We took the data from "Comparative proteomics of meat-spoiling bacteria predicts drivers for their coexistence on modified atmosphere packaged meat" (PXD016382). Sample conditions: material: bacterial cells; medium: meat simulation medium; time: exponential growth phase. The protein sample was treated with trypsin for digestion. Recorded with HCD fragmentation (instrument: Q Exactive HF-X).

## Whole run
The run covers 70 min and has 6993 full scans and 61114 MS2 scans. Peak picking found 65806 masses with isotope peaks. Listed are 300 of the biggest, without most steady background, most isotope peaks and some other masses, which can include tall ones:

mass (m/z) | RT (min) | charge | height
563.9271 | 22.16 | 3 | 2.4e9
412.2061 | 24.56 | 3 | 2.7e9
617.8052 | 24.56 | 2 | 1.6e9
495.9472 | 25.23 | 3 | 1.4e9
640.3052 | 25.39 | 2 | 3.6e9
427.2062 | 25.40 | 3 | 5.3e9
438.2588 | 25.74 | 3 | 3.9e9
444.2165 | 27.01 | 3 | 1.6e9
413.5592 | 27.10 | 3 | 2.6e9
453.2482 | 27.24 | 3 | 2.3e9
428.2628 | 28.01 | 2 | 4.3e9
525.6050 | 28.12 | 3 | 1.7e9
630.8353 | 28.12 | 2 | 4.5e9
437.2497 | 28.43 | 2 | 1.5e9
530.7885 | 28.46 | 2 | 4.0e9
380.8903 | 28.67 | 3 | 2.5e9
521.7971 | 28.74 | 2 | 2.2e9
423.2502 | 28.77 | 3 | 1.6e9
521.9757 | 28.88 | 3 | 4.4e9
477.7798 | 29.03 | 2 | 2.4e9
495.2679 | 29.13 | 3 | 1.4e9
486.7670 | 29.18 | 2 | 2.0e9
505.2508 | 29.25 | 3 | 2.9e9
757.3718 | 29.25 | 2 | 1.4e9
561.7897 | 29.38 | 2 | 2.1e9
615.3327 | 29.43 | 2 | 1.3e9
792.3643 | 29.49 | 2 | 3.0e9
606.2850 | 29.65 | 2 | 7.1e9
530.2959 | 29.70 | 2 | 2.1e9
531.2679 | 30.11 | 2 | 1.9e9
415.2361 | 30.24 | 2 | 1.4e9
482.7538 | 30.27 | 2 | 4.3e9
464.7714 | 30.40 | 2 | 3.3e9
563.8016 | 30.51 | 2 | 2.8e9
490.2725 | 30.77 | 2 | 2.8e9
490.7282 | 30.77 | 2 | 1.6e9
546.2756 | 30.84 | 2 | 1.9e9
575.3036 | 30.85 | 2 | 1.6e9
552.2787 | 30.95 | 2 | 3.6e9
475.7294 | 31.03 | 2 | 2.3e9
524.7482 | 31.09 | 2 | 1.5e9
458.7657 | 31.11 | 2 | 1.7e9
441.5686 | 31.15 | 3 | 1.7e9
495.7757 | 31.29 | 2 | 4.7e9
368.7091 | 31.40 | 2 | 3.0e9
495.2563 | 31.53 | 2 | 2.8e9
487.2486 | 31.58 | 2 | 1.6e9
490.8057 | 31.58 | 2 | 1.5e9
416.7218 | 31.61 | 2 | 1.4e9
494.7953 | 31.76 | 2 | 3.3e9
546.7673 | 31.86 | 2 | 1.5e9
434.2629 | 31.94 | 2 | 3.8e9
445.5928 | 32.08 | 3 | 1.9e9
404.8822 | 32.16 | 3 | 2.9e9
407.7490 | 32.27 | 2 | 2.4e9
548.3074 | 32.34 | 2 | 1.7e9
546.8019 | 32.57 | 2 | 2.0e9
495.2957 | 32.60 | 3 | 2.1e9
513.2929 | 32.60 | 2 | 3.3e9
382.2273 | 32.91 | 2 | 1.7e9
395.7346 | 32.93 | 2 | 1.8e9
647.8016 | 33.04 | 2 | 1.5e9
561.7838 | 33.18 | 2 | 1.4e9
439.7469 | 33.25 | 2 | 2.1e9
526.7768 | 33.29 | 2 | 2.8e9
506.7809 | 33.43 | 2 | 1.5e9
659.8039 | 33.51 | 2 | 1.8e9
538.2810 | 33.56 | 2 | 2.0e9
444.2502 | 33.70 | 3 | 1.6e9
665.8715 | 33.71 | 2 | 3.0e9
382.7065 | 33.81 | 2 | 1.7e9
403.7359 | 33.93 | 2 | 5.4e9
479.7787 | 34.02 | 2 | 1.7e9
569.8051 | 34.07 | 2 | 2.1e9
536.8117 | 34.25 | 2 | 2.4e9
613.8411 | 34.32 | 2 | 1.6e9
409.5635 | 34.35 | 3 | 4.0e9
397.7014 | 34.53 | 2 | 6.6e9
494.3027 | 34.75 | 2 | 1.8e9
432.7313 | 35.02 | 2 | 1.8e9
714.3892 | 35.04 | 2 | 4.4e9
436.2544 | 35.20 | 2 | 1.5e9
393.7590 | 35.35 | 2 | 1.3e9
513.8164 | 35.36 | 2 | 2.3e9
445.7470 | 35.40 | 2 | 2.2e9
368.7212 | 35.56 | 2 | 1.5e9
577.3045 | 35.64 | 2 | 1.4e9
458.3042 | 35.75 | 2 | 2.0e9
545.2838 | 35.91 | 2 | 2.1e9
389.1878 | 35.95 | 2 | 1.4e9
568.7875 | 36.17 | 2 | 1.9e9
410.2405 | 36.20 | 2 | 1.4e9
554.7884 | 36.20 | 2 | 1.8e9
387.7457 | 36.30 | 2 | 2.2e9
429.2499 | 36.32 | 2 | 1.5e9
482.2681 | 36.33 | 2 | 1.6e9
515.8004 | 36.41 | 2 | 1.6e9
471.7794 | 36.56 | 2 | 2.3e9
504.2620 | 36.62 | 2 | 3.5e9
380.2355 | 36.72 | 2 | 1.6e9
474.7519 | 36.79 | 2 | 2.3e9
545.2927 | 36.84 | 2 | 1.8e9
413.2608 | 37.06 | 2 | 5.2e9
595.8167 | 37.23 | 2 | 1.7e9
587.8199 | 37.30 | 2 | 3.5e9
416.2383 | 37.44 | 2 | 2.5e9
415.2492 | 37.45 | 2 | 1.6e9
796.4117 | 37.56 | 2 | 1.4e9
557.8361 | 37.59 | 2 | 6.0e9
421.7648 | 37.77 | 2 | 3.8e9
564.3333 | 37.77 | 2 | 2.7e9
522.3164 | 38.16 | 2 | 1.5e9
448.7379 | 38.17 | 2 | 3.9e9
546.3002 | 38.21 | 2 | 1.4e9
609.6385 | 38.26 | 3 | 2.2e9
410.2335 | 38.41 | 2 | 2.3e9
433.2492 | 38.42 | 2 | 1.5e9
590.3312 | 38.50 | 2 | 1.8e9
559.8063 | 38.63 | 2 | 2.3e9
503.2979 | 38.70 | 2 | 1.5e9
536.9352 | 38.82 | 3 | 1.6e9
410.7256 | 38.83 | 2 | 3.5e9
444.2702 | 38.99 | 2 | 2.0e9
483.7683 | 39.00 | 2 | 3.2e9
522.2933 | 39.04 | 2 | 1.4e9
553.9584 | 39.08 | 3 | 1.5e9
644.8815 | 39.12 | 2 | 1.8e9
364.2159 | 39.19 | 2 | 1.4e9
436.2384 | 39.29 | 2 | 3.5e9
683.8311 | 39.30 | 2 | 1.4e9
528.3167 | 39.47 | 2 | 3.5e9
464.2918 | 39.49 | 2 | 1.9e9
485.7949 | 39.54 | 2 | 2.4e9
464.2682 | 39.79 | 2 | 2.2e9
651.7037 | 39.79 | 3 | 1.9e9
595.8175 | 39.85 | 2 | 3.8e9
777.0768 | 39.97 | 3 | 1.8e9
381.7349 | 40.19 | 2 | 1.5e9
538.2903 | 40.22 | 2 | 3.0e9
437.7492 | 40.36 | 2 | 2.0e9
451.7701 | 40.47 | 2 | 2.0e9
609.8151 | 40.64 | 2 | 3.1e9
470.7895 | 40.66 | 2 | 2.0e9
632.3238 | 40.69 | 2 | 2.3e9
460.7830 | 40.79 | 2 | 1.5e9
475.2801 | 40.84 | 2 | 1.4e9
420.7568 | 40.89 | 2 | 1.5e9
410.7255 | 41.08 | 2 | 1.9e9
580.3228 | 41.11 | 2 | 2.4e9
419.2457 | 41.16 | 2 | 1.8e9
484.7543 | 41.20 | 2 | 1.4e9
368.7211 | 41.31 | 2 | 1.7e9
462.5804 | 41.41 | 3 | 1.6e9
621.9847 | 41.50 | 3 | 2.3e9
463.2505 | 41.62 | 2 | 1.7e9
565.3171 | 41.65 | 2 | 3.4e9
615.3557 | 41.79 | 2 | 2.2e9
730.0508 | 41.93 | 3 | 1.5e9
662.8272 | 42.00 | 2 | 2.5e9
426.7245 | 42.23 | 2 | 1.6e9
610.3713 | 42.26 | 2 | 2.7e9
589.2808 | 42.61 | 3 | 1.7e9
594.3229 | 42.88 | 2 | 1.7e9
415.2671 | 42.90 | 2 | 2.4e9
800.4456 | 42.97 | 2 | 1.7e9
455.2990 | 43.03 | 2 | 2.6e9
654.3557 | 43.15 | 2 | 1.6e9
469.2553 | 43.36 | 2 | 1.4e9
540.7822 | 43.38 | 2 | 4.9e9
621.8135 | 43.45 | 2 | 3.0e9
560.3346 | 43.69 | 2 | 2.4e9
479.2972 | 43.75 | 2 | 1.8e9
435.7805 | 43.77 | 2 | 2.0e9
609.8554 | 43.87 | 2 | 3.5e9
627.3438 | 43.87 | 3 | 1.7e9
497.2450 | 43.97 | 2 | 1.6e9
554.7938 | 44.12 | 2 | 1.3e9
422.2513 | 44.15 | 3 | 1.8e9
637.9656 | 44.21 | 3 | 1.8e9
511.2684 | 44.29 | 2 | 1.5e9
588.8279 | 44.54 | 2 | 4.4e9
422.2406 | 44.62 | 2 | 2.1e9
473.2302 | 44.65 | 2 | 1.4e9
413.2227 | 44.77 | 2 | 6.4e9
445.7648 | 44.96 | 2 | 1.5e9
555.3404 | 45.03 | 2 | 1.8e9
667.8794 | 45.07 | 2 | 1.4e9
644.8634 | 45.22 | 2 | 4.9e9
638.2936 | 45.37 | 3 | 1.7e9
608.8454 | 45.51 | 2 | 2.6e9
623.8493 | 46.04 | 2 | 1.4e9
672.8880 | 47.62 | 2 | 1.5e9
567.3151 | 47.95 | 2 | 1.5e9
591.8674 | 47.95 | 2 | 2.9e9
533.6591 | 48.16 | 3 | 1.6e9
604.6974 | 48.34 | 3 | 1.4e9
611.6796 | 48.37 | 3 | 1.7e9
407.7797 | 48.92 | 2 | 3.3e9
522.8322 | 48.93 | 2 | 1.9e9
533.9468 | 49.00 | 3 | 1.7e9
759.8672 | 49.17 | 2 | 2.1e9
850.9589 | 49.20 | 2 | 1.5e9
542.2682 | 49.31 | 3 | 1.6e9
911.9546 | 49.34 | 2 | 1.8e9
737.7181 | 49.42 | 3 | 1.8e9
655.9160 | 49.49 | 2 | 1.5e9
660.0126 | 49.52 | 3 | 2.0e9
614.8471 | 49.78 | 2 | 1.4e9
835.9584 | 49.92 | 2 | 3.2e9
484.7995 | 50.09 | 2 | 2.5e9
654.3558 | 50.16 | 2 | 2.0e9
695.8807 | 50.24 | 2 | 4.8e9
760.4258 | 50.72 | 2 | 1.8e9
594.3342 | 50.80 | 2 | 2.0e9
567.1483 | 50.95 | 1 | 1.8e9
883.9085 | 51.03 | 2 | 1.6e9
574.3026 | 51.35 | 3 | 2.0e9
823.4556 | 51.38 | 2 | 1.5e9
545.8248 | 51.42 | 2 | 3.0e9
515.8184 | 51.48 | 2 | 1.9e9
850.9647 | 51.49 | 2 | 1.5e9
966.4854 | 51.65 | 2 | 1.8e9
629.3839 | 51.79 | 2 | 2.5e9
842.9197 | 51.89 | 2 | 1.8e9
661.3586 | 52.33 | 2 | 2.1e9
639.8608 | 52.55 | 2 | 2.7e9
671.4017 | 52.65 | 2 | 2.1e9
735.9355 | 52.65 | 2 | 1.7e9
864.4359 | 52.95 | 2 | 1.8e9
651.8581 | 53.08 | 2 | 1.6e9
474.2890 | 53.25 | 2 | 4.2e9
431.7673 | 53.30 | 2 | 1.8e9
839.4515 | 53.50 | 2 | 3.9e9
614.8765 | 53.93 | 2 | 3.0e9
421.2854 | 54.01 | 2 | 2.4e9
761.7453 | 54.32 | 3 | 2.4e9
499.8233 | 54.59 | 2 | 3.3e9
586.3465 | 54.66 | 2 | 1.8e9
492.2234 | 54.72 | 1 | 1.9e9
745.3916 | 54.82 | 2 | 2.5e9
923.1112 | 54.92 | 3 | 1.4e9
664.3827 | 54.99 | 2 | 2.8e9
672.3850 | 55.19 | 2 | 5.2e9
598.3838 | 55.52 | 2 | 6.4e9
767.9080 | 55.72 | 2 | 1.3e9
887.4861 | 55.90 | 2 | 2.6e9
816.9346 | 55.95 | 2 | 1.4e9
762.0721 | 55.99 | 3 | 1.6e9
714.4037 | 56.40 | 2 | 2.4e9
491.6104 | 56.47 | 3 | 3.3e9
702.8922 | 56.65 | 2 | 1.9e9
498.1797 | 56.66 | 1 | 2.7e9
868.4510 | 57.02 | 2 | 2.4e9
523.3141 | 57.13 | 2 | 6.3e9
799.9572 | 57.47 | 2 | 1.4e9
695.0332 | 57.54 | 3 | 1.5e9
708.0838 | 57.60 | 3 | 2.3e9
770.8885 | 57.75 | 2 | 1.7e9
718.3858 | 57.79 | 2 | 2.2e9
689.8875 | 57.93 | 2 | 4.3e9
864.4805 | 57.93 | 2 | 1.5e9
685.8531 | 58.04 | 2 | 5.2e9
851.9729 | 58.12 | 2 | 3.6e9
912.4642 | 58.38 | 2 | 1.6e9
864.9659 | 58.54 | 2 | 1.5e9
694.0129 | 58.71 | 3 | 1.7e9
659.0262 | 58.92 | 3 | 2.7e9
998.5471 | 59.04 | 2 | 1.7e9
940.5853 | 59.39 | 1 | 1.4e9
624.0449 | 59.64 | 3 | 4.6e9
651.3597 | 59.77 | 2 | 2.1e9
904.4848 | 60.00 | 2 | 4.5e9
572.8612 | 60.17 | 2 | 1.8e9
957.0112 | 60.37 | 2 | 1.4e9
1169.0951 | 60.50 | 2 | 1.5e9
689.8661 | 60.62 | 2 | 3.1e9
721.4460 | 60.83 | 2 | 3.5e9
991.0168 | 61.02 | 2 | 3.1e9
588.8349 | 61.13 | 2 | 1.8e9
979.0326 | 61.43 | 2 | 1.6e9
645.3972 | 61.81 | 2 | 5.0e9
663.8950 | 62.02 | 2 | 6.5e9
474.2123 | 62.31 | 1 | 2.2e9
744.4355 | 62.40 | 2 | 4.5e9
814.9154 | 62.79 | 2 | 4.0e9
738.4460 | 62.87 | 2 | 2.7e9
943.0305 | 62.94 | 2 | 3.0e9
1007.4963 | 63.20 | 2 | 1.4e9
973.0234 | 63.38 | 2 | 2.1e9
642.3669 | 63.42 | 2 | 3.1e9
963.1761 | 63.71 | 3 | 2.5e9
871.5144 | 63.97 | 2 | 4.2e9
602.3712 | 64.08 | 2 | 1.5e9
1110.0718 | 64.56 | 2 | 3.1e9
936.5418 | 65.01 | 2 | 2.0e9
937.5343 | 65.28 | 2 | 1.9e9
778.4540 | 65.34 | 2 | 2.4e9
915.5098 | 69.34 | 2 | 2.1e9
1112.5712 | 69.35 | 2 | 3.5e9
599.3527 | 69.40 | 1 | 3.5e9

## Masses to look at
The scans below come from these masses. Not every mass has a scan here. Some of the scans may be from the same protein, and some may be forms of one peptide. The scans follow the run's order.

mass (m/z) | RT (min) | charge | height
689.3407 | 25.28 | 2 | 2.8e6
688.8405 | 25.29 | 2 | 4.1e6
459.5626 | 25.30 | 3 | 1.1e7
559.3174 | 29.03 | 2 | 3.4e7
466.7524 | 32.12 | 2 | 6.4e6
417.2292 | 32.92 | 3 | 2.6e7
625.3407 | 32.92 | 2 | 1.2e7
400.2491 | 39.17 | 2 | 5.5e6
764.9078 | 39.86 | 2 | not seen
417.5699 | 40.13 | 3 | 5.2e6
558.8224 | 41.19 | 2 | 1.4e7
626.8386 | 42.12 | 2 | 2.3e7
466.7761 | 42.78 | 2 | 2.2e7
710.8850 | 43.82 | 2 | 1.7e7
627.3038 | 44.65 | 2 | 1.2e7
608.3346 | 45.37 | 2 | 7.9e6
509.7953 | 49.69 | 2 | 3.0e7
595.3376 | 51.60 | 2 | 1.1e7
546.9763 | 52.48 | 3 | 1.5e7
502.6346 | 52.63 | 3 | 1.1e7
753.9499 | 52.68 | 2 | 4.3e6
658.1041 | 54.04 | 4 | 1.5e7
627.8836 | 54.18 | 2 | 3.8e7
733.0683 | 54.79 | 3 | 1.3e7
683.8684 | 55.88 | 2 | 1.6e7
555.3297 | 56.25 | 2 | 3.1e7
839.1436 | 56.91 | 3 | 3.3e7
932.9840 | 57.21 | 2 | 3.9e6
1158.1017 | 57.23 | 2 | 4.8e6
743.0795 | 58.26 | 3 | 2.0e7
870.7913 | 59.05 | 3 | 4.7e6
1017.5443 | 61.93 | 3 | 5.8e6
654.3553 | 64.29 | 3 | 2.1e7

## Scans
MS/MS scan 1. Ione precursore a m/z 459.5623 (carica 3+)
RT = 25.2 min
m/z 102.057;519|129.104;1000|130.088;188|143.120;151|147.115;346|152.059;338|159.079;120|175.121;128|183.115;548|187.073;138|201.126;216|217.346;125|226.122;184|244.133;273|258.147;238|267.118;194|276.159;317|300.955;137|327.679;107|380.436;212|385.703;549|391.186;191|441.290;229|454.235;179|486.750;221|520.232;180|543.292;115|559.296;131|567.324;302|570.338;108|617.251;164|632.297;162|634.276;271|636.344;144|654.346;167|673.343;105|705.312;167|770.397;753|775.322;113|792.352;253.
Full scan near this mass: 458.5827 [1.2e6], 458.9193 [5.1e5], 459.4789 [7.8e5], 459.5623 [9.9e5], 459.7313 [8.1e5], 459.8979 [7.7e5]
First choice: EVDKISANEDEK - 0.99
Protein: Carbamoyl phosphate synthase large chain (carB, A0A7Z8G4P0)
Fragment assignments:
y1+	147.12
y2+	276.16
y3+	391.19
y4+	520.23
y5+	634.28
y6+	705.31
y7+	792.35
y1-H2O+	129.10
y1-NH3+	130.09
y2-H2O+	258.15
y5-NH3+	617.25
y7-NH3+	775.32
b4-H2O+	454.24
b5-H2O+	567.32
b6-H2O++	327.68
a1+	102.06
a2+	201.13

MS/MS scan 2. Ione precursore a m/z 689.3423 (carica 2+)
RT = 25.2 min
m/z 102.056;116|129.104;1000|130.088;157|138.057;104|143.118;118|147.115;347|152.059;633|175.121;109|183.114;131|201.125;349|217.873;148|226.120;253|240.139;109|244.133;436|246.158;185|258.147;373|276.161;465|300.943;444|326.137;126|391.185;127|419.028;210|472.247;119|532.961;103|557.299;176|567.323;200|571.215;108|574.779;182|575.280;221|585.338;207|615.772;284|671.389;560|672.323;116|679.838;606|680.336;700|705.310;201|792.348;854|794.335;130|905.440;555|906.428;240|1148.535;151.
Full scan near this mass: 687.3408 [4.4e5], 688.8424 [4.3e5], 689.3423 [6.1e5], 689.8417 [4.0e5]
First choice: EVDKISANEDEK as its M+1 isotope - 0.99
Protein: Carbamoyl phosphate synthase large chain (carB, A0A7Z8G4P0)
Fragment assignments:
y1+	147.12
y2+	276.16
y3+	391.19
y6+	705.31
y7+	792.35
y8+	905.44
y10+	1148.54
y10++	574.78
b4+	472.25
b5+	585.34
b11++	615.77
y1-H2O+	129.10
y1-NH3+	130.09
y2-H2O+	258.15
b3-H2O+	326.14
b5-H2O+	567.32
a1+	102.06
a2+	201.13
parent-H2O++	679.84
parent-NH3++	680.34
y10++ isotope	575.28

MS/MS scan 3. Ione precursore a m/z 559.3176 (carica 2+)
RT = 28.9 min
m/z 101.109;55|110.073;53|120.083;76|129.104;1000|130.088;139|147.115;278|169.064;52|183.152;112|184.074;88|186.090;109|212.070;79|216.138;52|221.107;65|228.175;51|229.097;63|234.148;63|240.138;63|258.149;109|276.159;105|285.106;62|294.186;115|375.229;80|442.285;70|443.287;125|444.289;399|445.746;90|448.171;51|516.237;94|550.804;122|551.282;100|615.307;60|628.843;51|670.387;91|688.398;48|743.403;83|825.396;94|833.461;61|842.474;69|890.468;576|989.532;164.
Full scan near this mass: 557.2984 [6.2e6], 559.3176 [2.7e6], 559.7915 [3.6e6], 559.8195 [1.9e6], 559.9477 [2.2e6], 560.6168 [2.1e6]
First choice: KVSDEALVEK - 0.99
Protein: Carbamoyl phosphate synthase large chain (carB, A0A7Z8G4P0)
Fragment assignments:
y1+	147.12
y2+	276.16
y3+	375.23
y6+	688.40
y9+	989.53
b2+	228.18
b7+	743.40
b8+	842.47
y1-H2O+	129.10
y1-NH3+	130.09
y2-H2O+	258.15
y6-H2O+	670.39
a1+	101.11
parent-NH3++	550.80

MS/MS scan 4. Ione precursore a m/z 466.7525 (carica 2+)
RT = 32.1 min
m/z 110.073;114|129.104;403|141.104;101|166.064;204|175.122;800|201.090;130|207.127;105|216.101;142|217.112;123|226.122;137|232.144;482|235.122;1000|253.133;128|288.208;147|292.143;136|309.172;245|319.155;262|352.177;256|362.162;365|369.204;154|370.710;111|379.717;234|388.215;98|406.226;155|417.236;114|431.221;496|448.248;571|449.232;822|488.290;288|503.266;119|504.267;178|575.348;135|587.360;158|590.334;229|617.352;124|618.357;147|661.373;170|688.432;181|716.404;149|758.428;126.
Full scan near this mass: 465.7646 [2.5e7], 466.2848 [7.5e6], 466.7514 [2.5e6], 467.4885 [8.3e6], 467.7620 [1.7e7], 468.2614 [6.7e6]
First choice: TNEVAELR as its M+1 isotope - 0.99
Protein: Carbamoyl phosphate synthase large chain (carB, A0A7Z8G4P0)
Fragment assignments:
y1+	175.12
y2+	288.21
y4+	488.29
y5+	587.36
y6+	716.40
b2+	216.10

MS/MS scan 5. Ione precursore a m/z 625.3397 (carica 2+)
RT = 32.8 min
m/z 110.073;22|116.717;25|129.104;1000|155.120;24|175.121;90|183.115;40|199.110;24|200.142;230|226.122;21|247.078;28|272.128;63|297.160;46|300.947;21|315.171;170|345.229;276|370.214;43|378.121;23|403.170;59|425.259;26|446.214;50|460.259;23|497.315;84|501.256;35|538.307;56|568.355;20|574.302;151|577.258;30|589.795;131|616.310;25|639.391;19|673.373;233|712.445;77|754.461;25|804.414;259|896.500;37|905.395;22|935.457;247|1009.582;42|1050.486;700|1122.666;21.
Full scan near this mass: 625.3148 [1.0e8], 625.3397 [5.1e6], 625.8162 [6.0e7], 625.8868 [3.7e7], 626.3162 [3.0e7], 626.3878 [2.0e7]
First choice: SSPEHPVLIDR - 0.90
Protein: Carbamoyl phosphate synthase large chain (carB, A0A7Z8G4P0)
Fragment assignments:
y1+	175.12
y6+	712.45
y7++	425.26
y9++	538.31
b3+	272.13
immonium H	110.07
Probably co-isolated: KLIEQAAPPGVK, charge 2, m/z 625.89; its peaks: y5+ 497.32, y6+ 568.36, y7+ 639.39, b7+ 754.46, y9+ 896.50, y10+ 1009.58, y11+ 1122.67

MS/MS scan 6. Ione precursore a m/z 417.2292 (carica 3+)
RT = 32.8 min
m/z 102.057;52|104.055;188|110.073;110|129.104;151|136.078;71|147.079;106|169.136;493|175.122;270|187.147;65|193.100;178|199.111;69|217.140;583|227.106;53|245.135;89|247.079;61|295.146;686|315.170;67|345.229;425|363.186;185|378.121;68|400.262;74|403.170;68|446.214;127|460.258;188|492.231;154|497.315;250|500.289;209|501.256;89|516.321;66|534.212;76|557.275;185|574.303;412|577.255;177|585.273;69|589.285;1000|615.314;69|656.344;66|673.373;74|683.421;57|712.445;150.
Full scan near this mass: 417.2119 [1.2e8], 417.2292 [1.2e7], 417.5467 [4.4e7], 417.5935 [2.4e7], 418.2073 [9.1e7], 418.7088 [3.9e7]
First choice: SSPEHPVLIDR - 0.90
Protein: Carbamoyl phosphate synthase large chain (carB, A0A7Z8G4P0)
Fragment assignments:
y1+	175.12
y4+	516.32
y6+	712.45
a2+	147.08
immonium H	110.07

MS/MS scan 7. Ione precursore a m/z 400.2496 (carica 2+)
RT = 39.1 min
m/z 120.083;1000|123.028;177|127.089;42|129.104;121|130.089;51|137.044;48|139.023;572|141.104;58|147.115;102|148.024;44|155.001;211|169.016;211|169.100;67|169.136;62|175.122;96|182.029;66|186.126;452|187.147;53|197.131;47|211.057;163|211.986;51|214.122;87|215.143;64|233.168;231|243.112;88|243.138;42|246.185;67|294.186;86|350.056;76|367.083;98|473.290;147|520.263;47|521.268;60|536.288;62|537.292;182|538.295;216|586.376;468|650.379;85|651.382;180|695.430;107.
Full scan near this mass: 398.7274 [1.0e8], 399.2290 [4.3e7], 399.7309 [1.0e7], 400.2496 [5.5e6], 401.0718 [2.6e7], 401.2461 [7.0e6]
First choice: NVLNAIR - 0.90
Protein: Carbamoyl phosphate synthase large chain (carB, A0A7Z8G4P0)
Fragment assignments:
y1+	175.12
y4+	473.29
y5+	586.38
b2+	214.12
a2+	186.13

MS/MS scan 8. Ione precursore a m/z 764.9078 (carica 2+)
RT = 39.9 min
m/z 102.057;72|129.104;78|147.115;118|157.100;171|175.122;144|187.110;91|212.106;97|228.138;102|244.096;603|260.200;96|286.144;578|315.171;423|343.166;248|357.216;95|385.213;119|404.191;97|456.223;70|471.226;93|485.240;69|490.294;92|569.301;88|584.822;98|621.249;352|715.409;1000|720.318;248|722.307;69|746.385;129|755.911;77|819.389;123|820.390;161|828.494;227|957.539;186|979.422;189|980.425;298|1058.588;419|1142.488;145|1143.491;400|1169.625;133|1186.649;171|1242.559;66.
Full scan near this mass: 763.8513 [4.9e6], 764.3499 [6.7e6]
First choice: AGDVQTEIPQTEIK - 0.99
Protein: Lipid A core - O-antigen ligase and related enzymes (CKN69_00250, A0A2R7ZXR3)
Fragment assignments:
y1+	147.12
y2+	260.20
y4+	490.29
y6+	715.41
y7+	828.49
y8+	957.54
y9+	1058.59
y10+	1186.65
b3+	244.10
b4+	343.17
b5+	471.23
y1-H2O+	129.10
y10-NH3+	1169.63
y10-H2O++	584.82
a4+	315.17
int. VQ	228.14
int. PQTEI	569.30
immonium E	102.06
Probably co-isolated: VGEVYC(cam)VVGC(cam)GGDR, charge 2, m/z 763.85; its peaks: b2+ 157.10, y1+ 175.12, b3+ 286.14, b4+ 385.21, y6+ 621.25, y7+ 720.32, y8+ 819.39, y9+ 979.42, y10+ 1142.49

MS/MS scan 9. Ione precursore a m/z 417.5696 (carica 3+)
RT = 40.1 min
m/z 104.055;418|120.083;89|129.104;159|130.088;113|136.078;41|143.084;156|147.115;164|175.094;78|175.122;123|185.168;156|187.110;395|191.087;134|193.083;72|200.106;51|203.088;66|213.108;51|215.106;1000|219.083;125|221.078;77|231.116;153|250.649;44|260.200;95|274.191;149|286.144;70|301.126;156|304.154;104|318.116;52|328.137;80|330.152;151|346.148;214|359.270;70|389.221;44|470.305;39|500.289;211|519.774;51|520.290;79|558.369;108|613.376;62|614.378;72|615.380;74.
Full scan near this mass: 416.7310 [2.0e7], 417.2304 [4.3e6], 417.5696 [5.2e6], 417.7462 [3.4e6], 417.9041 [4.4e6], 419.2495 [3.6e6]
First choice: IVTTEHFYLK - 0.90
Protein: Lipid A core - O-antigen ligase and related enzymes (CKN69_00250, A0A2R7ZXR3)
Fragment assignments:
y1+	147.12
y2+	260.20
y8++	519.77
y1-NH3+	130.09
a2+	185.17
immonium F	120.08
immonium Y	136.08

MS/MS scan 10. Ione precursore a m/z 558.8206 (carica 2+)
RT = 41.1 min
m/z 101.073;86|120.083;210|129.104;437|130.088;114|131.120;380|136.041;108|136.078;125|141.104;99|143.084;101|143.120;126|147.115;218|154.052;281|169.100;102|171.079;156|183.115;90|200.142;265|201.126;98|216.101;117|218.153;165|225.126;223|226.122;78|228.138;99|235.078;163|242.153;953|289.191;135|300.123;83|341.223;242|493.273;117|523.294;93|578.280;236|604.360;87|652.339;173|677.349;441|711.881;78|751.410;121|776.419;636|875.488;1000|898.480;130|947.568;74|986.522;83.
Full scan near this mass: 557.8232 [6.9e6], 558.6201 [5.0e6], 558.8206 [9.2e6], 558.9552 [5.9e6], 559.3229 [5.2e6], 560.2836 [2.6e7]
First choice: LQVVVNTMGR - 0.90
Protein: Carbamoyl phosphate synthase large chain (carB, A0A7Z8G4P0)
Fragment assignments:
y5+	578.28
y6+	677.35
y7+	776.42
y8+	875.49
b2+	242.15
b3+	341.22
y9-NH3+	986.52
y9-H2O++	493.27
b2-NH3+	225.13
int. QV-CO	200.14
int. NT	216.10
int. QV	228.14
immonium Q	101.07

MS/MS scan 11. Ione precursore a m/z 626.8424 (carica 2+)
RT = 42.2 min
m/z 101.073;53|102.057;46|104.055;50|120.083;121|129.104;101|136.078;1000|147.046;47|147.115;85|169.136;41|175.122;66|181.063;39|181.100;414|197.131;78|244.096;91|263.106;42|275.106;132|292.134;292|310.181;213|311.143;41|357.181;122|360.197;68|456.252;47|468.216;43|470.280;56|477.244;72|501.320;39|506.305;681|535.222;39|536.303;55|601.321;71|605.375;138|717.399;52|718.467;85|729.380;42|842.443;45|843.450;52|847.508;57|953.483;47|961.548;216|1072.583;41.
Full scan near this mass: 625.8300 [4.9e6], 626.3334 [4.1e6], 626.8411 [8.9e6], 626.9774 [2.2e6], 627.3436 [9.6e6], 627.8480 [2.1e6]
First choice: YQNEIVPVYK - 0.99
Protein: Carbamoyl phosphate synthase large chain (carB, A0A7Z8G4P0)
Fragment assignments:
y1+	147.12
y2+	310.18
y4+	506.31
y5+	605.38
y6+	718.47
y7+	847.51
y8+	961.55
b2+	292.13
b4+	535.22
y1-H2O+	129.10
y9-NH3+	1072.58
y9-H2O++	536.30
b2-NH3+	275.11
int. VP-CO	169.14
int. VP	197.13
int. NE	244.10
int. NEI	357.18
int. PVY	360.20
int. NEIV	456.25
immonium Q	101.07
immonium E	102.06
immonium Y	136.08

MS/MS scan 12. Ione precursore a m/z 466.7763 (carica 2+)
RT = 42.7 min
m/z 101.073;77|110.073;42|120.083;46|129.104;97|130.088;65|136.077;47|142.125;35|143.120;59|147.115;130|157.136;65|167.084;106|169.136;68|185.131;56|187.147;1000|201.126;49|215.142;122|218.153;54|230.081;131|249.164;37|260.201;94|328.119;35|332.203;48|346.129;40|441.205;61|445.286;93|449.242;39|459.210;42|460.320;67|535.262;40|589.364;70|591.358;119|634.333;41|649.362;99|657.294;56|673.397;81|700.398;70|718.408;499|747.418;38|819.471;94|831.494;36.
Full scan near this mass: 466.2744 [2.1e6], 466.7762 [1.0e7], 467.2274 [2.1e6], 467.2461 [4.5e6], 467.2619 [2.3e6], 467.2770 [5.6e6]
First choice: TIEESLLK - 0.99
Protein: Carbamoyl phosphate synthase large chain (carB, A0A7Z8G4P0)
Fragment assignments:
y1+	147.12
y2+	260.20
y4+	460.32
y5+	589.36
y6+	718.41
y7+	831.49
b2+	215.14
y1-H2O+	129.10
y1-NH3+	130.09
y6-H2O+	700.40
a2+	187.15
int. SL	201.13
int. EES-H2O	328.12
int. EES	346.13

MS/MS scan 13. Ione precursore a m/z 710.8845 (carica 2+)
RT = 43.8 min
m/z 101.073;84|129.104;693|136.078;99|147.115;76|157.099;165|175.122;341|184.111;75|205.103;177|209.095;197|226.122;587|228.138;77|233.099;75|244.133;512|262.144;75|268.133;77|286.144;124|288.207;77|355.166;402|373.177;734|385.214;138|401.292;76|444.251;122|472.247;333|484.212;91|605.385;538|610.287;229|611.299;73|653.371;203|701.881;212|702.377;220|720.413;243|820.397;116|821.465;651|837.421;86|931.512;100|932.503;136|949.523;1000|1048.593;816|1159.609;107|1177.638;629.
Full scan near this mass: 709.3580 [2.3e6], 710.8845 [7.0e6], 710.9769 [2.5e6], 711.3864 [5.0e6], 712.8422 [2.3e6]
First choice: DKEVQTDGFLIR - 0.99
Protein: Carbamoyl phosphate synthase large chain (carB, A0A7Z8G4P0)
Fragment assignments:
y1+	175.12
y2+	288.21
y3+	401.29
y5+	605.39
y6+	720.41
y7+	821.47
y8+	949.52
y9+	1048.59
y10+	1177.64
y11++	653.37
b2+	244.13
b3+	373.18
b4+	472.25
y8-H2O+	931.51
y8-NH3+	932.50
b2-H2O+	226.12
b3-H2O+	355.17
a4+	444.25
parent-H2O++	701.88
parent-NH3++	702.38
int. VQ	228.14
immonium Q	101.07

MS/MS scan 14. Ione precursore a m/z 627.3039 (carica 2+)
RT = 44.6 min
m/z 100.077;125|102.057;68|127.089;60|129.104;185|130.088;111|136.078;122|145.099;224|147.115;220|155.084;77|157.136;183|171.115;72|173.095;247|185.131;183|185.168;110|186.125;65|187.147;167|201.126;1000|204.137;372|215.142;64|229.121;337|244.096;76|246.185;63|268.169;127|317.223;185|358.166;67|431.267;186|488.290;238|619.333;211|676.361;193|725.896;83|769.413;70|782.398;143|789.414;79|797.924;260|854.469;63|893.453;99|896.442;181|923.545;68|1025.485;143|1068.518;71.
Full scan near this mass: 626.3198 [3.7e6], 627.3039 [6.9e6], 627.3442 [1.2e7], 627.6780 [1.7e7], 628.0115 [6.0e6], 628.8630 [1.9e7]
First choice: DLENYMGNAVK - 0.99
Protein: Carbamoyl phosphate synthase large chain (carB, A0A7Z8G4P0)
Fragment assignments:
y1+	147.12
y2+	246.19
y3+	317.22
y4+	431.27
y5+	488.29
y6+	619.33
y7+	782.40
y8+	896.44
y9+	1025.49
b2+	229.12
b3+	358.17
y1-H2O+	129.10
y1-NH3+	130.09
a2+	201.13
int. AV	171.12
int. EN	244.10
immonium E	102.06
immonium Y	136.08

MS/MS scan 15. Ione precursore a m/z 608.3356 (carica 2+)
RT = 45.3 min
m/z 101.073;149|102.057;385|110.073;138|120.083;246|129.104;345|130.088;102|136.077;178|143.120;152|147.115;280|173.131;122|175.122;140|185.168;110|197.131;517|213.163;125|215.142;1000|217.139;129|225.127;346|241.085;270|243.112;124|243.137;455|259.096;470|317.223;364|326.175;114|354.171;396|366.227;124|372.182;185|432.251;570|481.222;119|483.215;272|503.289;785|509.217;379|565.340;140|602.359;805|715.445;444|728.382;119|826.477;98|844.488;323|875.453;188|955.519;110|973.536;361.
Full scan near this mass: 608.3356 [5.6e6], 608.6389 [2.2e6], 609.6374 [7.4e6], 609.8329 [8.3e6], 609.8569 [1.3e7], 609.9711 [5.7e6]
First choice: ELEEIVAN(deam)GLK - 0.99
Protein: Carbamoyl phosphate synthase large chain (carB, A0A7Z8G4P0)
Fragment assignments:
y1+	147.12
y3+	317.22
y4+	432.25
y5+	503.29
y6+	602.36
y7+	715.45
y8+	844.49
y9+	973.54
b2+	243.14
b3+	372.18
y1-H2O+	129.10
y1-NH3+	130.09
y8-H2O+	826.48
y9-H2O+	955.52
b2-H2O+	225.13
b3-H2O+	354.17
b4-H2O+	483.22
a1+	102.06
a2+	215.14
int. IV-CO	185.17
int. IV	213.16
int. EE-H2O	241.09
int. EE	259.10

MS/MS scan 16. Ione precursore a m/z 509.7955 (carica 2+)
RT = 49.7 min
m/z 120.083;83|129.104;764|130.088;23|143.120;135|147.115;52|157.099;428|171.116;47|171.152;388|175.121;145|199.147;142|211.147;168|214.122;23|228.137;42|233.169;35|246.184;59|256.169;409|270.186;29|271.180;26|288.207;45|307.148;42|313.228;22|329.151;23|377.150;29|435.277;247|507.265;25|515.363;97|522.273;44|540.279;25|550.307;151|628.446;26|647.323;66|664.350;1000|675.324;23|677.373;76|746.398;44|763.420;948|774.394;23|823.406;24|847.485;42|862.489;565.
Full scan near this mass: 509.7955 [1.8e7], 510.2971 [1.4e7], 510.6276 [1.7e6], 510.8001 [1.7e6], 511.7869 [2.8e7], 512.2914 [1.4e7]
First choice: GVVVNDFLR - 0.99
Protein: Lipid A core - O-antigen ligase and related enzymes (CKN69_00250, A0A2R7ZXR3)
Fragment assignments:
y1+	175.12
y2+	288.21
y3+	435.28
y4+	550.31
y5+	664.35
y6+	763.42
y7+	862.49
b2+	157.10
b3+	256.17
y2-NH3+	271.18
y5-NH3+	647.32
y6-NH3+	746.40
a2+	129.10
int. VV-CO	171.15
int. VV	199.15
int. VN	214.12
int. VND	329.15
int. NDF	377.15
immonium F	120.08

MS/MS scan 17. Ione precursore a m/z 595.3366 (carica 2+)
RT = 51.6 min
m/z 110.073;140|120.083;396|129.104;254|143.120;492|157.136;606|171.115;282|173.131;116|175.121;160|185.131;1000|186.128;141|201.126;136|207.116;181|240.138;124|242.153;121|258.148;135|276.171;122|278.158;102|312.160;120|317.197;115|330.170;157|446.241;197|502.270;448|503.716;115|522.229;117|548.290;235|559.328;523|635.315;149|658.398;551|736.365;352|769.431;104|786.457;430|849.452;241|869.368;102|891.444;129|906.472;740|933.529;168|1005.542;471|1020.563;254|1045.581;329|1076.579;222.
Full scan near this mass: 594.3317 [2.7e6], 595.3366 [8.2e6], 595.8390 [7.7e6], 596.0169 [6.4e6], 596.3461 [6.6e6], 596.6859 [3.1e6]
First choice: IAVGLTLDEMK - 0.99
Protein: Carbamoyl phosphate synthase large chain (carB, A0A7Z8G4P0)
Fragment assignments:
y2+	278.16
y4+	522.23
y5+	635.32
y6+	736.37
y7+	849.45
y8+	906.47
y9+	1005.54
y10+	1076.58
b2+	185.13
y1-H2O+	129.10
a2+	157.14
int. TLD-H2O	312.16
int. TLD	330.17
Probably co-isolated: GLSFQVIEAAR, charge 2, m/z 595.84; its peaks: b2+ 171.12, y1+ 175.12, b3+ 258.15, y3+ 317.20, y4+ 446.24, y5+ 559.33, y6+ 658.40, y7+ 786.46, y8+ 933.53, y9+ 1020.56

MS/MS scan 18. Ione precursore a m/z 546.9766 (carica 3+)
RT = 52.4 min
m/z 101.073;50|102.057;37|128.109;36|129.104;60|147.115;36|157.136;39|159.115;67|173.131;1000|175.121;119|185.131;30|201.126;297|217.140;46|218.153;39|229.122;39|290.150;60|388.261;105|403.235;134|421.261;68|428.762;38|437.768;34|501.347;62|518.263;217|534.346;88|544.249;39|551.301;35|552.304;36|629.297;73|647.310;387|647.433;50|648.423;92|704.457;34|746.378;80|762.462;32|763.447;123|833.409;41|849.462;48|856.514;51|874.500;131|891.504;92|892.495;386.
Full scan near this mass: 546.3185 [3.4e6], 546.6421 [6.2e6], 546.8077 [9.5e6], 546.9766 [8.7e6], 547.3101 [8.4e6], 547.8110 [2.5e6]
First choice: LGIHILGTSVEDLDR as its M+1 isotope - 0.99
Protein: Carbamoyl phosphate synthase large chain (carB, A0A7Z8G4P0)
Fragment assignments:
y1+	175.12
y2+	290.15
y3+	403.24
y4+	518.26
y5+	647.31
y6+	746.38
y7+	833.41
b4+	421.26
b5+	534.35
b6+	647.43
b7+	704.46
y5-H2O+	629.30
b9-H2O++	437.77
immonium E	102.06

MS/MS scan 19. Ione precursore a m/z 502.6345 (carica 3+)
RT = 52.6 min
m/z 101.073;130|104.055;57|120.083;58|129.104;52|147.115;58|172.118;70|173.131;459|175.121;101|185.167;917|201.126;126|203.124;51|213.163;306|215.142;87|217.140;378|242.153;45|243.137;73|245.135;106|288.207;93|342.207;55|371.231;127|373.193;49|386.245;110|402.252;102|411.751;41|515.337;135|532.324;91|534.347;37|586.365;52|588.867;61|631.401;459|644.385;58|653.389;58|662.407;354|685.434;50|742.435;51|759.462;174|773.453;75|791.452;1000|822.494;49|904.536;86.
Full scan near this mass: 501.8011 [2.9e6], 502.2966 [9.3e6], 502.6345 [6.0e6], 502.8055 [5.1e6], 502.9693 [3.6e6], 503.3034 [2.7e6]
First choice: SLEIGALHVSIPAAK - 0.99
Protein: Carbamoyl phosphate synthase large chain (carB, A0A7Z8G4P0)
Fragment assignments:
y1+	147.12
y4+	386.25
y6+	586.37
y7+	685.43
y8+	822.49
y8++	411.75
y11++	532.32
y12++	588.87
y13++	653.39
b2+	201.13
y1-H2O+	129.10
y13-H2O++	644.39
a2+	173.13

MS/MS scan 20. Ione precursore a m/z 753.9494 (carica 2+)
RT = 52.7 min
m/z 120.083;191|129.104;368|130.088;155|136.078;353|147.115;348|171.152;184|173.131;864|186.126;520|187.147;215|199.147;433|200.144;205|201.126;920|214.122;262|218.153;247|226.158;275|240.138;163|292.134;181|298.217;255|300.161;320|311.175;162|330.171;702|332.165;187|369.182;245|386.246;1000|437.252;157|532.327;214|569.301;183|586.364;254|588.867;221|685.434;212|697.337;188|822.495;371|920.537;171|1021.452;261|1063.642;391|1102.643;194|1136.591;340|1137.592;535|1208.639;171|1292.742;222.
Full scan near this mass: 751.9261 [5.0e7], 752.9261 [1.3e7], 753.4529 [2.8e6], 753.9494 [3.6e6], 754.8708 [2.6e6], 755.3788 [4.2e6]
First choice: SLEIGALHVSIPAAK as its M+1 isotope - 0.99
Protein: Carbamoyl phosphate synthase large chain (carB, A0A7Z8G4P0)
Fragment assignments:
y1+	147.12
y2+	218.15
y4+	386.25
y6+	586.36
y7+	685.43
y8+	822.50
y11+	1063.64
y11++	532.33
y12++	588.87
b2+	201.13
b3+	330.17
b9+	920.54
y1-H2O+	129.10
y1-NH3+	130.09
y2-H2O+	200.14
b11-H2O+	1102.64
a2+	173.13
int. PAA	240.14
int. EIG	300.16

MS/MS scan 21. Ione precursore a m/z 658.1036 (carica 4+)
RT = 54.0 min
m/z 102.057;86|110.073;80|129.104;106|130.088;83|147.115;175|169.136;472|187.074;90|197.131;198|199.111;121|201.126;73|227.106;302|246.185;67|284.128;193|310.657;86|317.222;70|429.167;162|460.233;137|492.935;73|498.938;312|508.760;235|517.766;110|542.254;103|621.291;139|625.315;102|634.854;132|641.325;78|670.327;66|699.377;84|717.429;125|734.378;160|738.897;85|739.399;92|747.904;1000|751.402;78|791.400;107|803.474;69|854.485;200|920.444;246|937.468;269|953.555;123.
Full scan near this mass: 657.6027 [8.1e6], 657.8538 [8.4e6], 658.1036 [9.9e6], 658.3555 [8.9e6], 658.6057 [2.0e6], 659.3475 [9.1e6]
First choice: QLMHQLGEPVPESDIVHTVAEAVK as its M+2 isotope - 0.90
Protein: Carbamoyl phosphate synthase large chain (carB, A0A7Z8G4P0)
Fragment assignments:
y1+	147.12
y2+	246.19
y3+	317.22
y7+	717.43
y8+	854.49
y9+	953.56
y12++	634.85
y13++	699.38
y14++	747.90
y14+++	498.94
b6+	751.40
b8+	937.47
b9++	517.77
y1-H2O+	129.10
y1-NH3+	130.09
y14-H2O++	738.90
b5-NH3+	621.29
b5-H2O++	310.66
b6-NH3+	734.38
b7-NH3+	791.40
b8-NH3+	920.44
b8-H2O++	460.23
b9-H2O++	508.76
int. PV-CO	169.14
int. GE	187.07
int. PV	197.13
int. EP-CO	199.11
int. TV	201.13
int. EP	227.11
int. GEP	284.13
int. PESD	429.17
int. PESDI	542.25
int. PESDIV	641.33
immonium E	102.06
immonium H	110.07
y14-H2O++ isotope	739.40

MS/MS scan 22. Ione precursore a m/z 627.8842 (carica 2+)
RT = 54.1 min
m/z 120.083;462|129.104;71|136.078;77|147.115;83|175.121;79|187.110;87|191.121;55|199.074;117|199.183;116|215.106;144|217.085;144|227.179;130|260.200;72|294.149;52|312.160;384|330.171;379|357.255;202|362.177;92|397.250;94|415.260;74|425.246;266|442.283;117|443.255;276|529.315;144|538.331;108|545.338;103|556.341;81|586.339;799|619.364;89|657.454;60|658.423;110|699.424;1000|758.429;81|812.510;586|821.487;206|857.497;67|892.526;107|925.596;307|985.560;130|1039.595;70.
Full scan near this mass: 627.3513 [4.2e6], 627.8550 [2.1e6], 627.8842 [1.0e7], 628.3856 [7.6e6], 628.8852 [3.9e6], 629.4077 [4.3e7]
First choice: ESILIIGSGPIR - 0.99
Protein: Carbamoyl phosphate synthase large chain (carB, A0A7Z8G4P0)
Fragment assignments:
y1+	175.12
y4+	442.28
y5+	529.32
y6+	586.34
y7+	699.42
y8+	812.51
y9+	925.60
b2+	217.09
b3+	330.17
b4+	443.26
b5+	556.34
b2-H2O+	199.07
b3-H2O+	312.16
b4-H2O+	425.25
b5-H2O+	538.33
a4+	415.26
parent-NH3++	619.36
int. IL-CO	199.18
int. IL	227.18
Probably co-isolated: VDFAYLSTPLK, charge 2, m/z 627.35; its peaks: y1+ 147.12, b2+ 215.11, y2+ 260.20, y3+ 357.26, b3+ 362.18, y5+ 545.34, y6+ 658.42, y7+ 821.49, y8+ 892.53, y9+ 1039.60

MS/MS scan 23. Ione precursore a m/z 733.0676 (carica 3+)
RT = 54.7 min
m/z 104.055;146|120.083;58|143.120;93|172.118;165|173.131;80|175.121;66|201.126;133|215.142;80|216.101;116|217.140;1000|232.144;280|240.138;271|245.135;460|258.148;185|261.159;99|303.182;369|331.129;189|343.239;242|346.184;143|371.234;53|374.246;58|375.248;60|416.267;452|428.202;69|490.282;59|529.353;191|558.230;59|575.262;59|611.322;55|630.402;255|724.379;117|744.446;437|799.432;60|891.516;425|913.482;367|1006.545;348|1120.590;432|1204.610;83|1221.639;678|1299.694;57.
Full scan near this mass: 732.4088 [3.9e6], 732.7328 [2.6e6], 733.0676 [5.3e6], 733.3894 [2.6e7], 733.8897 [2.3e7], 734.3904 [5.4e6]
First choice: VTGIPMAQVATHC(cam)ILGESLAK as its M+1 isotope - 0.90
Protein: Carbamoyl phosphate synthase large chain (carB, A0A7Z8G4P0)
Fragment assignments:
y12+	1299.69
y15++	799.43
y17++	913.48
b2+	201.13
b3+	258.15
b4+	371.23
b3-H2O+	240.14
a2+	173.13
a4+	343.24
immonium M	104.06

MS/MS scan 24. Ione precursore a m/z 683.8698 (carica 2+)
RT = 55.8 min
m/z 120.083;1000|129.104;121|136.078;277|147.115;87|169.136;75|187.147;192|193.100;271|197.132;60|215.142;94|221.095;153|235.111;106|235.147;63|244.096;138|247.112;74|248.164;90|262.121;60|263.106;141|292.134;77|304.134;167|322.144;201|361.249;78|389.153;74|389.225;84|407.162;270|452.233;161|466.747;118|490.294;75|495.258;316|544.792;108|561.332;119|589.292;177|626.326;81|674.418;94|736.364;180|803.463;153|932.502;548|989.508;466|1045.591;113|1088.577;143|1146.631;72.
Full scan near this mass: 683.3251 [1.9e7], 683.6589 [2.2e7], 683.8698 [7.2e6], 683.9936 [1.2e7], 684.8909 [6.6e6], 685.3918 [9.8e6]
First choice: GYTIEELAELTK - 0.99
Protein: Carbamoyl phosphate synthase large chain (carB, A0A7Z8G4P0)
Fragment assignments:
y1+	147.12
y2+	248.16
y3+	361.25
y4+	490.29
y5+	561.33
y6+	674.42
y7+	803.46
y8+	932.50
y9+	1045.59
y10+	1146.63
b2+	221.10
b3+	322.14
y1-H2O+	129.10
b3-H2O+	304.13
a2+	193.10
immonium Y	136.08
Probably co-isolated: SGFDFNEYVGPVFHGGYR, charge 3, m/z 683.33; its peaks: b3+ 292.13, b4+ 407.16, y4+ 452.23, y5+ 589.29, y6+ 736.36, y9+ 989.51, y10+ 1088.58

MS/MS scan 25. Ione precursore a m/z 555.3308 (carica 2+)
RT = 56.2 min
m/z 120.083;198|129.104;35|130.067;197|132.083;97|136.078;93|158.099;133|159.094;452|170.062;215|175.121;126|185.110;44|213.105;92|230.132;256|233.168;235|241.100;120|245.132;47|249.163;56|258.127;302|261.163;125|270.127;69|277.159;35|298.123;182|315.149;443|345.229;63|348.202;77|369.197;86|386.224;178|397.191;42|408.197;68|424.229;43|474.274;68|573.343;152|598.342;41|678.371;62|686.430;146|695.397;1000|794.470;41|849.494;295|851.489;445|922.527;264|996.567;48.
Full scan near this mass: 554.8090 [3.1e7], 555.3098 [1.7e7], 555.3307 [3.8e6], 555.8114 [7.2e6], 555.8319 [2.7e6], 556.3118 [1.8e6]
First choice: LFYLVEGIR - 0.99
Protein: Carbamoyl phosphate synthase large chain (carB, A0A7Z8G4P0)
Fragment assignments:
y1+	175.12
y3+	345.23
y4+	474.27
y5+	573.34
y6+	686.43
y7+	849.49
y8+	996.57
b2+	261.16
b3+	424.23
a2+	233.17
immonium F	120.08
immonium Y	136.08
Probably co-isolated: WAGVPFYIR, charge 2, m/z 554.81; its peaks: b2+ 258.13, b3+ 315.15, y4+ 598.34, y5+ 695.40, y6+ 794.47, y7+ 851.49, y8+ 922.53

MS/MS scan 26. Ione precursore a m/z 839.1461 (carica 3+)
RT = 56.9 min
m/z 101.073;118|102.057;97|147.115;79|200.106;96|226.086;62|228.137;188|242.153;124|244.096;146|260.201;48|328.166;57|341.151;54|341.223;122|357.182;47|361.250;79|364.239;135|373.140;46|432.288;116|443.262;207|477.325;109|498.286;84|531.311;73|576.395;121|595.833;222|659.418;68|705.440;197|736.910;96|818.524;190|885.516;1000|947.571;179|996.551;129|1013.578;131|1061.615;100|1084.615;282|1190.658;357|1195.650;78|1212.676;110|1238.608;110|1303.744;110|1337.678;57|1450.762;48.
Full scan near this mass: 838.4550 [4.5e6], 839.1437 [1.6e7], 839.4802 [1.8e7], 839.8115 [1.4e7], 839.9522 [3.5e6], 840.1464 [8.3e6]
First choice: LLHIVEIENELQAQPENIATLK - 0.99
Protein: Carbamoyl phosphate synthase large chain (carB, A0A7Z8G4P0)
Fragment assignments:
y1+	147.12
y2+	260.20
y3+	361.25
y4+	432.29
y6+	659.42
y8+	885.52
y8++	443.26
y9+	1013.58
y10+	1084.62
y11+	1212.68
b3+	364.24
b4+	477.33
b5+	576.40
b6+	705.44
b7+	818.52
b8+	947.57
b9+	1061.62
b9++	531.31
b10+	1190.66
b10++	595.83
b11+	1303.74
y9-NH3+	996.55
y9-H2O++	498.29
y11-NH3+	1195.65
int. QA	200.11
int. EN-H2O	226.09
int. LQ	242.15
int. EN	244.10
int. QAQ	328.17
int. PEN	341.15
int. IEN	357.18
int. ENE	373.14
immonium Q	101.07
immonium E	102.06
Probably co-isolated: VQLVGDDLFVTNTEK, charge 2, m/z 839.45; its peaks: b2+ 228.14, b3+ 341.22, y11+ 1238.61, y12+ 1337.68, y13+ 1450.76

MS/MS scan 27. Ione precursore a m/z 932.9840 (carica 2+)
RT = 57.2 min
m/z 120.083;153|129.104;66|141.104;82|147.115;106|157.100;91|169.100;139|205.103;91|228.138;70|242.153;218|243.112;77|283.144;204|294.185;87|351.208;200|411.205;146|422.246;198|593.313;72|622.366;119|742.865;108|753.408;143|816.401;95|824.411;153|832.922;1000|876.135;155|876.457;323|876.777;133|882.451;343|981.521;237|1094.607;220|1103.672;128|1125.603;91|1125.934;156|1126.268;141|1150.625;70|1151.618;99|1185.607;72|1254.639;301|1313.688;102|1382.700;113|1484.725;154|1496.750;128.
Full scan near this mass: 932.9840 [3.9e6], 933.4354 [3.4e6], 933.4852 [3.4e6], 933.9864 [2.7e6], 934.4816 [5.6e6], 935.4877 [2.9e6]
First choice: LSPANQC(cam)LVEMSIAGFK - 0.99
Protein: Carbamoyl phosphate synthase large chain (carB, A0A7Z8G4P0)
Fragment assignments:
y1+	147.12
y2+	294.19
y3+	351.21
y4+	422.25
y6+	622.37
y7+	753.41
y8+	882.45
y9+	981.52
y10+	1094.61
y11+	1254.64
y12+	1382.70
y13+	1496.75
y15++	832.92
y1-H2O+	129.10
y15-NH3++	824.41
b6-H2O+	593.31
int. PA-CO	141.10
int. PA	169.10
int. IAG	242.15
int. NQ	243.11
int. PAN	283.14
int. PANQ	411.21
immonium F	120.08

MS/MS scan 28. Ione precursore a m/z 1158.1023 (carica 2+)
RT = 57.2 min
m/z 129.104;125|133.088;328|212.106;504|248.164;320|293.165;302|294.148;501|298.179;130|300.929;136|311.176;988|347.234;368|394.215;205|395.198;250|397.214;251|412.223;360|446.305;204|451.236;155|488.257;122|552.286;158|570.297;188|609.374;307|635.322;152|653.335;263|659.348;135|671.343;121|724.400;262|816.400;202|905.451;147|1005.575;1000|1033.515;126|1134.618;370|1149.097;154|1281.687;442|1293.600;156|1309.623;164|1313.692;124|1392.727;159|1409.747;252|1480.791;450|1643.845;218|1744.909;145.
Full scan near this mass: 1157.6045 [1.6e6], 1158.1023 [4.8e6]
First choice: NPVTGTTYAQFEPALDYVVTK as its M+1 isotope - 0.99
Protein: Carbamoyl phosphate synthase large chain (carB, A0A7Z8G4P0)
Fragment assignments:
y2+	248.16
y3+	347.23
y4+	446.31
y5+	609.37
y6+	724.40
y9+	1005.58
y10+	1134.62
y11+	1281.69
y12+	1409.75
y13+	1480.79
y14+	1643.85
y15+	1744.91
b2+	212.11
b3+	311.18
b4+	412.22
b6+	570.30
b7+	671.34
b9+	905.45
b10+	1033.52
b12+	1309.62
y1-H2O+	129.10
y12-NH3+	1392.73
b3-H2O+	293.17
b3-NH3+	294.15
b4-H2O+	394.22
b4-NH3+	395.20
b5-H2O+	451.24
b6-H2O+	552.29
b7-H2O+	653.34
b8-H2O+	816.40
parent-NH3++	1149.10
int. PVT	298.18
int. PALD	397.21
int. PALDYV	659.35

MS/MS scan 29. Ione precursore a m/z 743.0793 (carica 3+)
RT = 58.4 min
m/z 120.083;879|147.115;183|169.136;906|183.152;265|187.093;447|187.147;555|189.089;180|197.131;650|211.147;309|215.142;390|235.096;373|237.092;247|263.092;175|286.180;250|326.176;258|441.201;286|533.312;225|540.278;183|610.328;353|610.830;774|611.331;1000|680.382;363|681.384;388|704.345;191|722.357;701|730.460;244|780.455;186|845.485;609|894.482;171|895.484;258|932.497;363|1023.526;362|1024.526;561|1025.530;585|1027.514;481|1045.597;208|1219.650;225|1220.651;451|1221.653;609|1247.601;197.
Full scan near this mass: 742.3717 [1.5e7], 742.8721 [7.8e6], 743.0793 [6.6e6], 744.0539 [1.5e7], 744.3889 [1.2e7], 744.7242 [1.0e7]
First choice: EAVEHGVPLFTSLDTANAILK as its M+2 isotope - 0.90
Protein: Carbamoyl phosphate synthase large chain (carB, A0A7Z8G4P0)
Fragment assignments:
y1+	147.12
y3++	187.15
y7+	730.46
y8+	845.49
y10+	1045.60
b7+	722.36
b9+	932.50
b7-H2O+	704.35
immonium F	120.08

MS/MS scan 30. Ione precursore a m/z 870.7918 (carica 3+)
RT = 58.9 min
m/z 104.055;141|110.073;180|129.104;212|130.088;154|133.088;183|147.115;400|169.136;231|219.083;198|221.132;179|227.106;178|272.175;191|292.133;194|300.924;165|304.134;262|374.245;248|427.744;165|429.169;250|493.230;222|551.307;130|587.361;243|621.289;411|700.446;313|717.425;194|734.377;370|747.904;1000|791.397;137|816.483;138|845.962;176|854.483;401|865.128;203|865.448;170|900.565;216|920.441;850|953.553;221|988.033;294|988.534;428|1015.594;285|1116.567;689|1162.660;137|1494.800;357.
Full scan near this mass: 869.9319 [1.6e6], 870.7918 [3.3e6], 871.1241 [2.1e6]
First choice: (pyro)-QLMHQLGEPVPESDIVHTVAEAVK - 0.90
Protein: Carbamoyl phosphate synthase large chain (carB, A0A7Z8G4P0)
Fragment assignments:
y1+	147.12
y7+	717.43
y8+	854.48
y8++	427.74
y9+	953.55
y14+	1494.80
y14++	747.90
y16++	845.96
b4+	493.23
b5+	621.29
b6+	734.38
b7+	791.40
b8+	920.44
b10+	1116.57
y1-H2O+	129.10
y1-NH3+	130.09
int. EP	227.11
int. PESD	429.17
immonium M	104.06
immonium H	110.07
Probably co-isolated: MSEDDFDSILNVNLK, charge 2, m/z 870.42; its peaks: b2+ 219.08, y3+ 374.25, y5+ 587.36, y6+ 700.45, y8+ 900.57, y9+ 1015.59, y10+ 1162.66

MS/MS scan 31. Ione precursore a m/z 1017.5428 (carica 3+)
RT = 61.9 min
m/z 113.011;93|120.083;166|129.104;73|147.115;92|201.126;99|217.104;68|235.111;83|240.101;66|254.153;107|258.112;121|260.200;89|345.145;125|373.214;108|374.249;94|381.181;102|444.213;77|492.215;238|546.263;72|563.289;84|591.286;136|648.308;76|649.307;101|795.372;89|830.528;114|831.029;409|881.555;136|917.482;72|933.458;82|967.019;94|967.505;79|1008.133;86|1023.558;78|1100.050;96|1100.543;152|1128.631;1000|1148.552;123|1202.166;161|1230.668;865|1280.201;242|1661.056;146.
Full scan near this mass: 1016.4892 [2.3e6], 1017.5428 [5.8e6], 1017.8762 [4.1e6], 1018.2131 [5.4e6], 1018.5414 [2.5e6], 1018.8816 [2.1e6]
First choice: FSEQVGFPLIVRPAFTLGGTGGGIC(cam)DNLK - 0.99
Protein: Carbamoyl phosphate synthase large chain (carB, A0A7Z8G4P0)
Fragment assignments:
y1+	147.12
y2+	260.20
y3+	374.25
y5+	649.31
y9+	933.46
y11++	546.26
y12+	1148.55
y18++	917.48
y19++	967.02
y20++	1023.56
y22++	1128.63
y23++	1202.17
y24++	1230.67
y25++	1280.20
b2+	235.11
b4+	492.22
b5+	591.29
b6+	648.31
b7+	795.37
y1-H2O+	129.10
b2-H2O+	217.10
a5+	563.29
int. EQ-H2O	240.10
int. EQ	258.11
int. SEQ	345.15
int. SEQV	444.21
immonium F	120.08

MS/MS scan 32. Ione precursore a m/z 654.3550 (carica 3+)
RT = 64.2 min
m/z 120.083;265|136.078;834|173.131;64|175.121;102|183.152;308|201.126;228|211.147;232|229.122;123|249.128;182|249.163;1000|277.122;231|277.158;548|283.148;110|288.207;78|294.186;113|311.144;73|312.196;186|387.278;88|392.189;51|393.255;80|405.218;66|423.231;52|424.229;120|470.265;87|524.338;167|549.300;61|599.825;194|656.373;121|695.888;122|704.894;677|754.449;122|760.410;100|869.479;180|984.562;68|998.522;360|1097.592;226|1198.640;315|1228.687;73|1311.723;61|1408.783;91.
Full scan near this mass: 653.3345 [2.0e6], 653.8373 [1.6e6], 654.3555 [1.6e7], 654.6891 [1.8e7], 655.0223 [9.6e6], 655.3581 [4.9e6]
First choice: LYFEPLTVEDVMHVIR - 0.99
Protein: Carbamoyl phosphate synthase large chain (carB, A0A7Z8G4P0)
Fragment assignments:
y1+	175.12
y2+	288.21
y3+	387.28
y4+	524.34
y6+	754.45
y7+	869.48
y8+	998.52
y9+	1097.59
y9++	549.30
y10+	1198.64
y10++	599.83
y11+	1311.72
y11++	656.37
y12+	1408.78
y12++	704.89
b2+	277.16
b3+	424.23
y12-H2O++	695.89
y13-H2O++	760.41
a2+	249.16
int. TV-CO	173.13
int. PL-CO	183.15
int. TV	201.13
int. PL	211.15
int. VE	229.12
int. FE-CO	249.13
int. FE	277.12
int. YF-CO	283.15
int. PLT-H2O	294.19
int. YF	311.14
int. PLT	312.20
immonium F	120.08
immonium Y	136.08

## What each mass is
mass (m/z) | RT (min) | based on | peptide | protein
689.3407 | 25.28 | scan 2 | EVDKISANEDEK as its M+1 isotope | carB
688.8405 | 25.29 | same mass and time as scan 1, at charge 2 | EVDKISANEDEK | carB
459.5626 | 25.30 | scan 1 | EVDKISANEDEK | carB
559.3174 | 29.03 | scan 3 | KVSDEALVEK | carB
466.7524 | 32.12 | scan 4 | TNEVAELR as its M+1 isotope | carB
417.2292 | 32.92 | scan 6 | SSPEHPVLIDR | carB
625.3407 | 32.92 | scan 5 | SSPEHPVLIDR | carB
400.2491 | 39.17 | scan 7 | NVLNAIR | carB
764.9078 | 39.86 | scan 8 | AGDVQTEIPQTEIK | Lipid A core - O-antigen ligase and related enzymes (A0A2R7ZXR3)
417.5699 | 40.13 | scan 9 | IVTTEHFYLK | Lipid A core - O-antigen ligase and related enzymes (A0A2R7ZXR3)
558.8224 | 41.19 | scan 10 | LQVVVNTMGR | carB
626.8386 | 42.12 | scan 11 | YQNEIVPVYK | carB
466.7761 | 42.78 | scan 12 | TIEESLLK | carB
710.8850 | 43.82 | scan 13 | DKEVQTDGFLIR | carB
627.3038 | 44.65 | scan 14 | DLENYMGNAVK | carB
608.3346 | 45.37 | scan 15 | ELEEIVAN(deam)GLK | carB
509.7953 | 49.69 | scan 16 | GVVVNDFLR | Lipid A core - O-antigen ligase and related enzymes (A0A2R7ZXR3)
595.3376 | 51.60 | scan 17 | IAVGLTLDEMK | carB
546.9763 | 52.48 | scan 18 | LGIHILGTSVEDLDR as its M+1 isotope | carB
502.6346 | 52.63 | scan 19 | SLEIGALHVSIPAAK | carB
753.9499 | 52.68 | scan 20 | SLEIGALHVSIPAAK as its M+1 isotope | carB
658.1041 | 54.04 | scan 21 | QLMHQLGEPVPESDIVHTVAEAVK as its M+2 isotope | carB
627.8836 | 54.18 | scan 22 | ESILIIGSGPIR | carB
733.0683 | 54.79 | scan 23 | VTGIPMAQVATHC(cam)ILGESLAK as its M+1 isotope | carB
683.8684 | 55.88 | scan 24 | GYTIEELAELTK | carB
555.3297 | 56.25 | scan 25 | LFYLVEGIR | carB
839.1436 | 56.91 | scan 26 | LLHIVEIENELQAQPENIATLK | carB
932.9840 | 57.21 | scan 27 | LSPANQC(cam)LVEMSIAGFK | carB
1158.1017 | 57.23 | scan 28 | NPVTGTTYAQFEPALDYVVTK as its M+1 isotope | carB
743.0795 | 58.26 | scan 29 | EAVEHGVPLFTSLDTANAILK as its M+2 isotope | carB
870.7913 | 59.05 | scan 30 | (pyro)-QLMHQLGEPVPESDIVHTVAEAVK | carB
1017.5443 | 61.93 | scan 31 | FSEQVGFPLIVRPAFTLGGTGGGIC(cam)DNLK | carB
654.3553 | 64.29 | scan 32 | LYFEPLTVEDVMHVIR | carB

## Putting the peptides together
- Scans 1, 2, 3, 4, 5, 6, 7, 10, 11, 12, 13, 14, 15, 17, 18, 19, 20, 21, 22, 23, 24, 25, 26, 27, 28, 29, 30, 31 and 32: 25 peptides of Carbamoyl phosphate synthase large chain (carB, A0A7Z8G4P0). These scans cover residues 134-214, 325-356, 388-395, 399-423, 432-440, 442-453, 462-483, 503-520, 552-563, 608-623, 649-663, 725-746, 847-867, 983-1001, 1005-1026 and 1028-1048 of its 1060 residues.
- Scans 8, 9 and 16: 3 peptides of Lipid A core - O-antigen ligase and related enzymes (CKN69_00250, A0A2R7ZXR3). These scans cover residues 56-65, 96-104 and 294-307 of its 470 residues.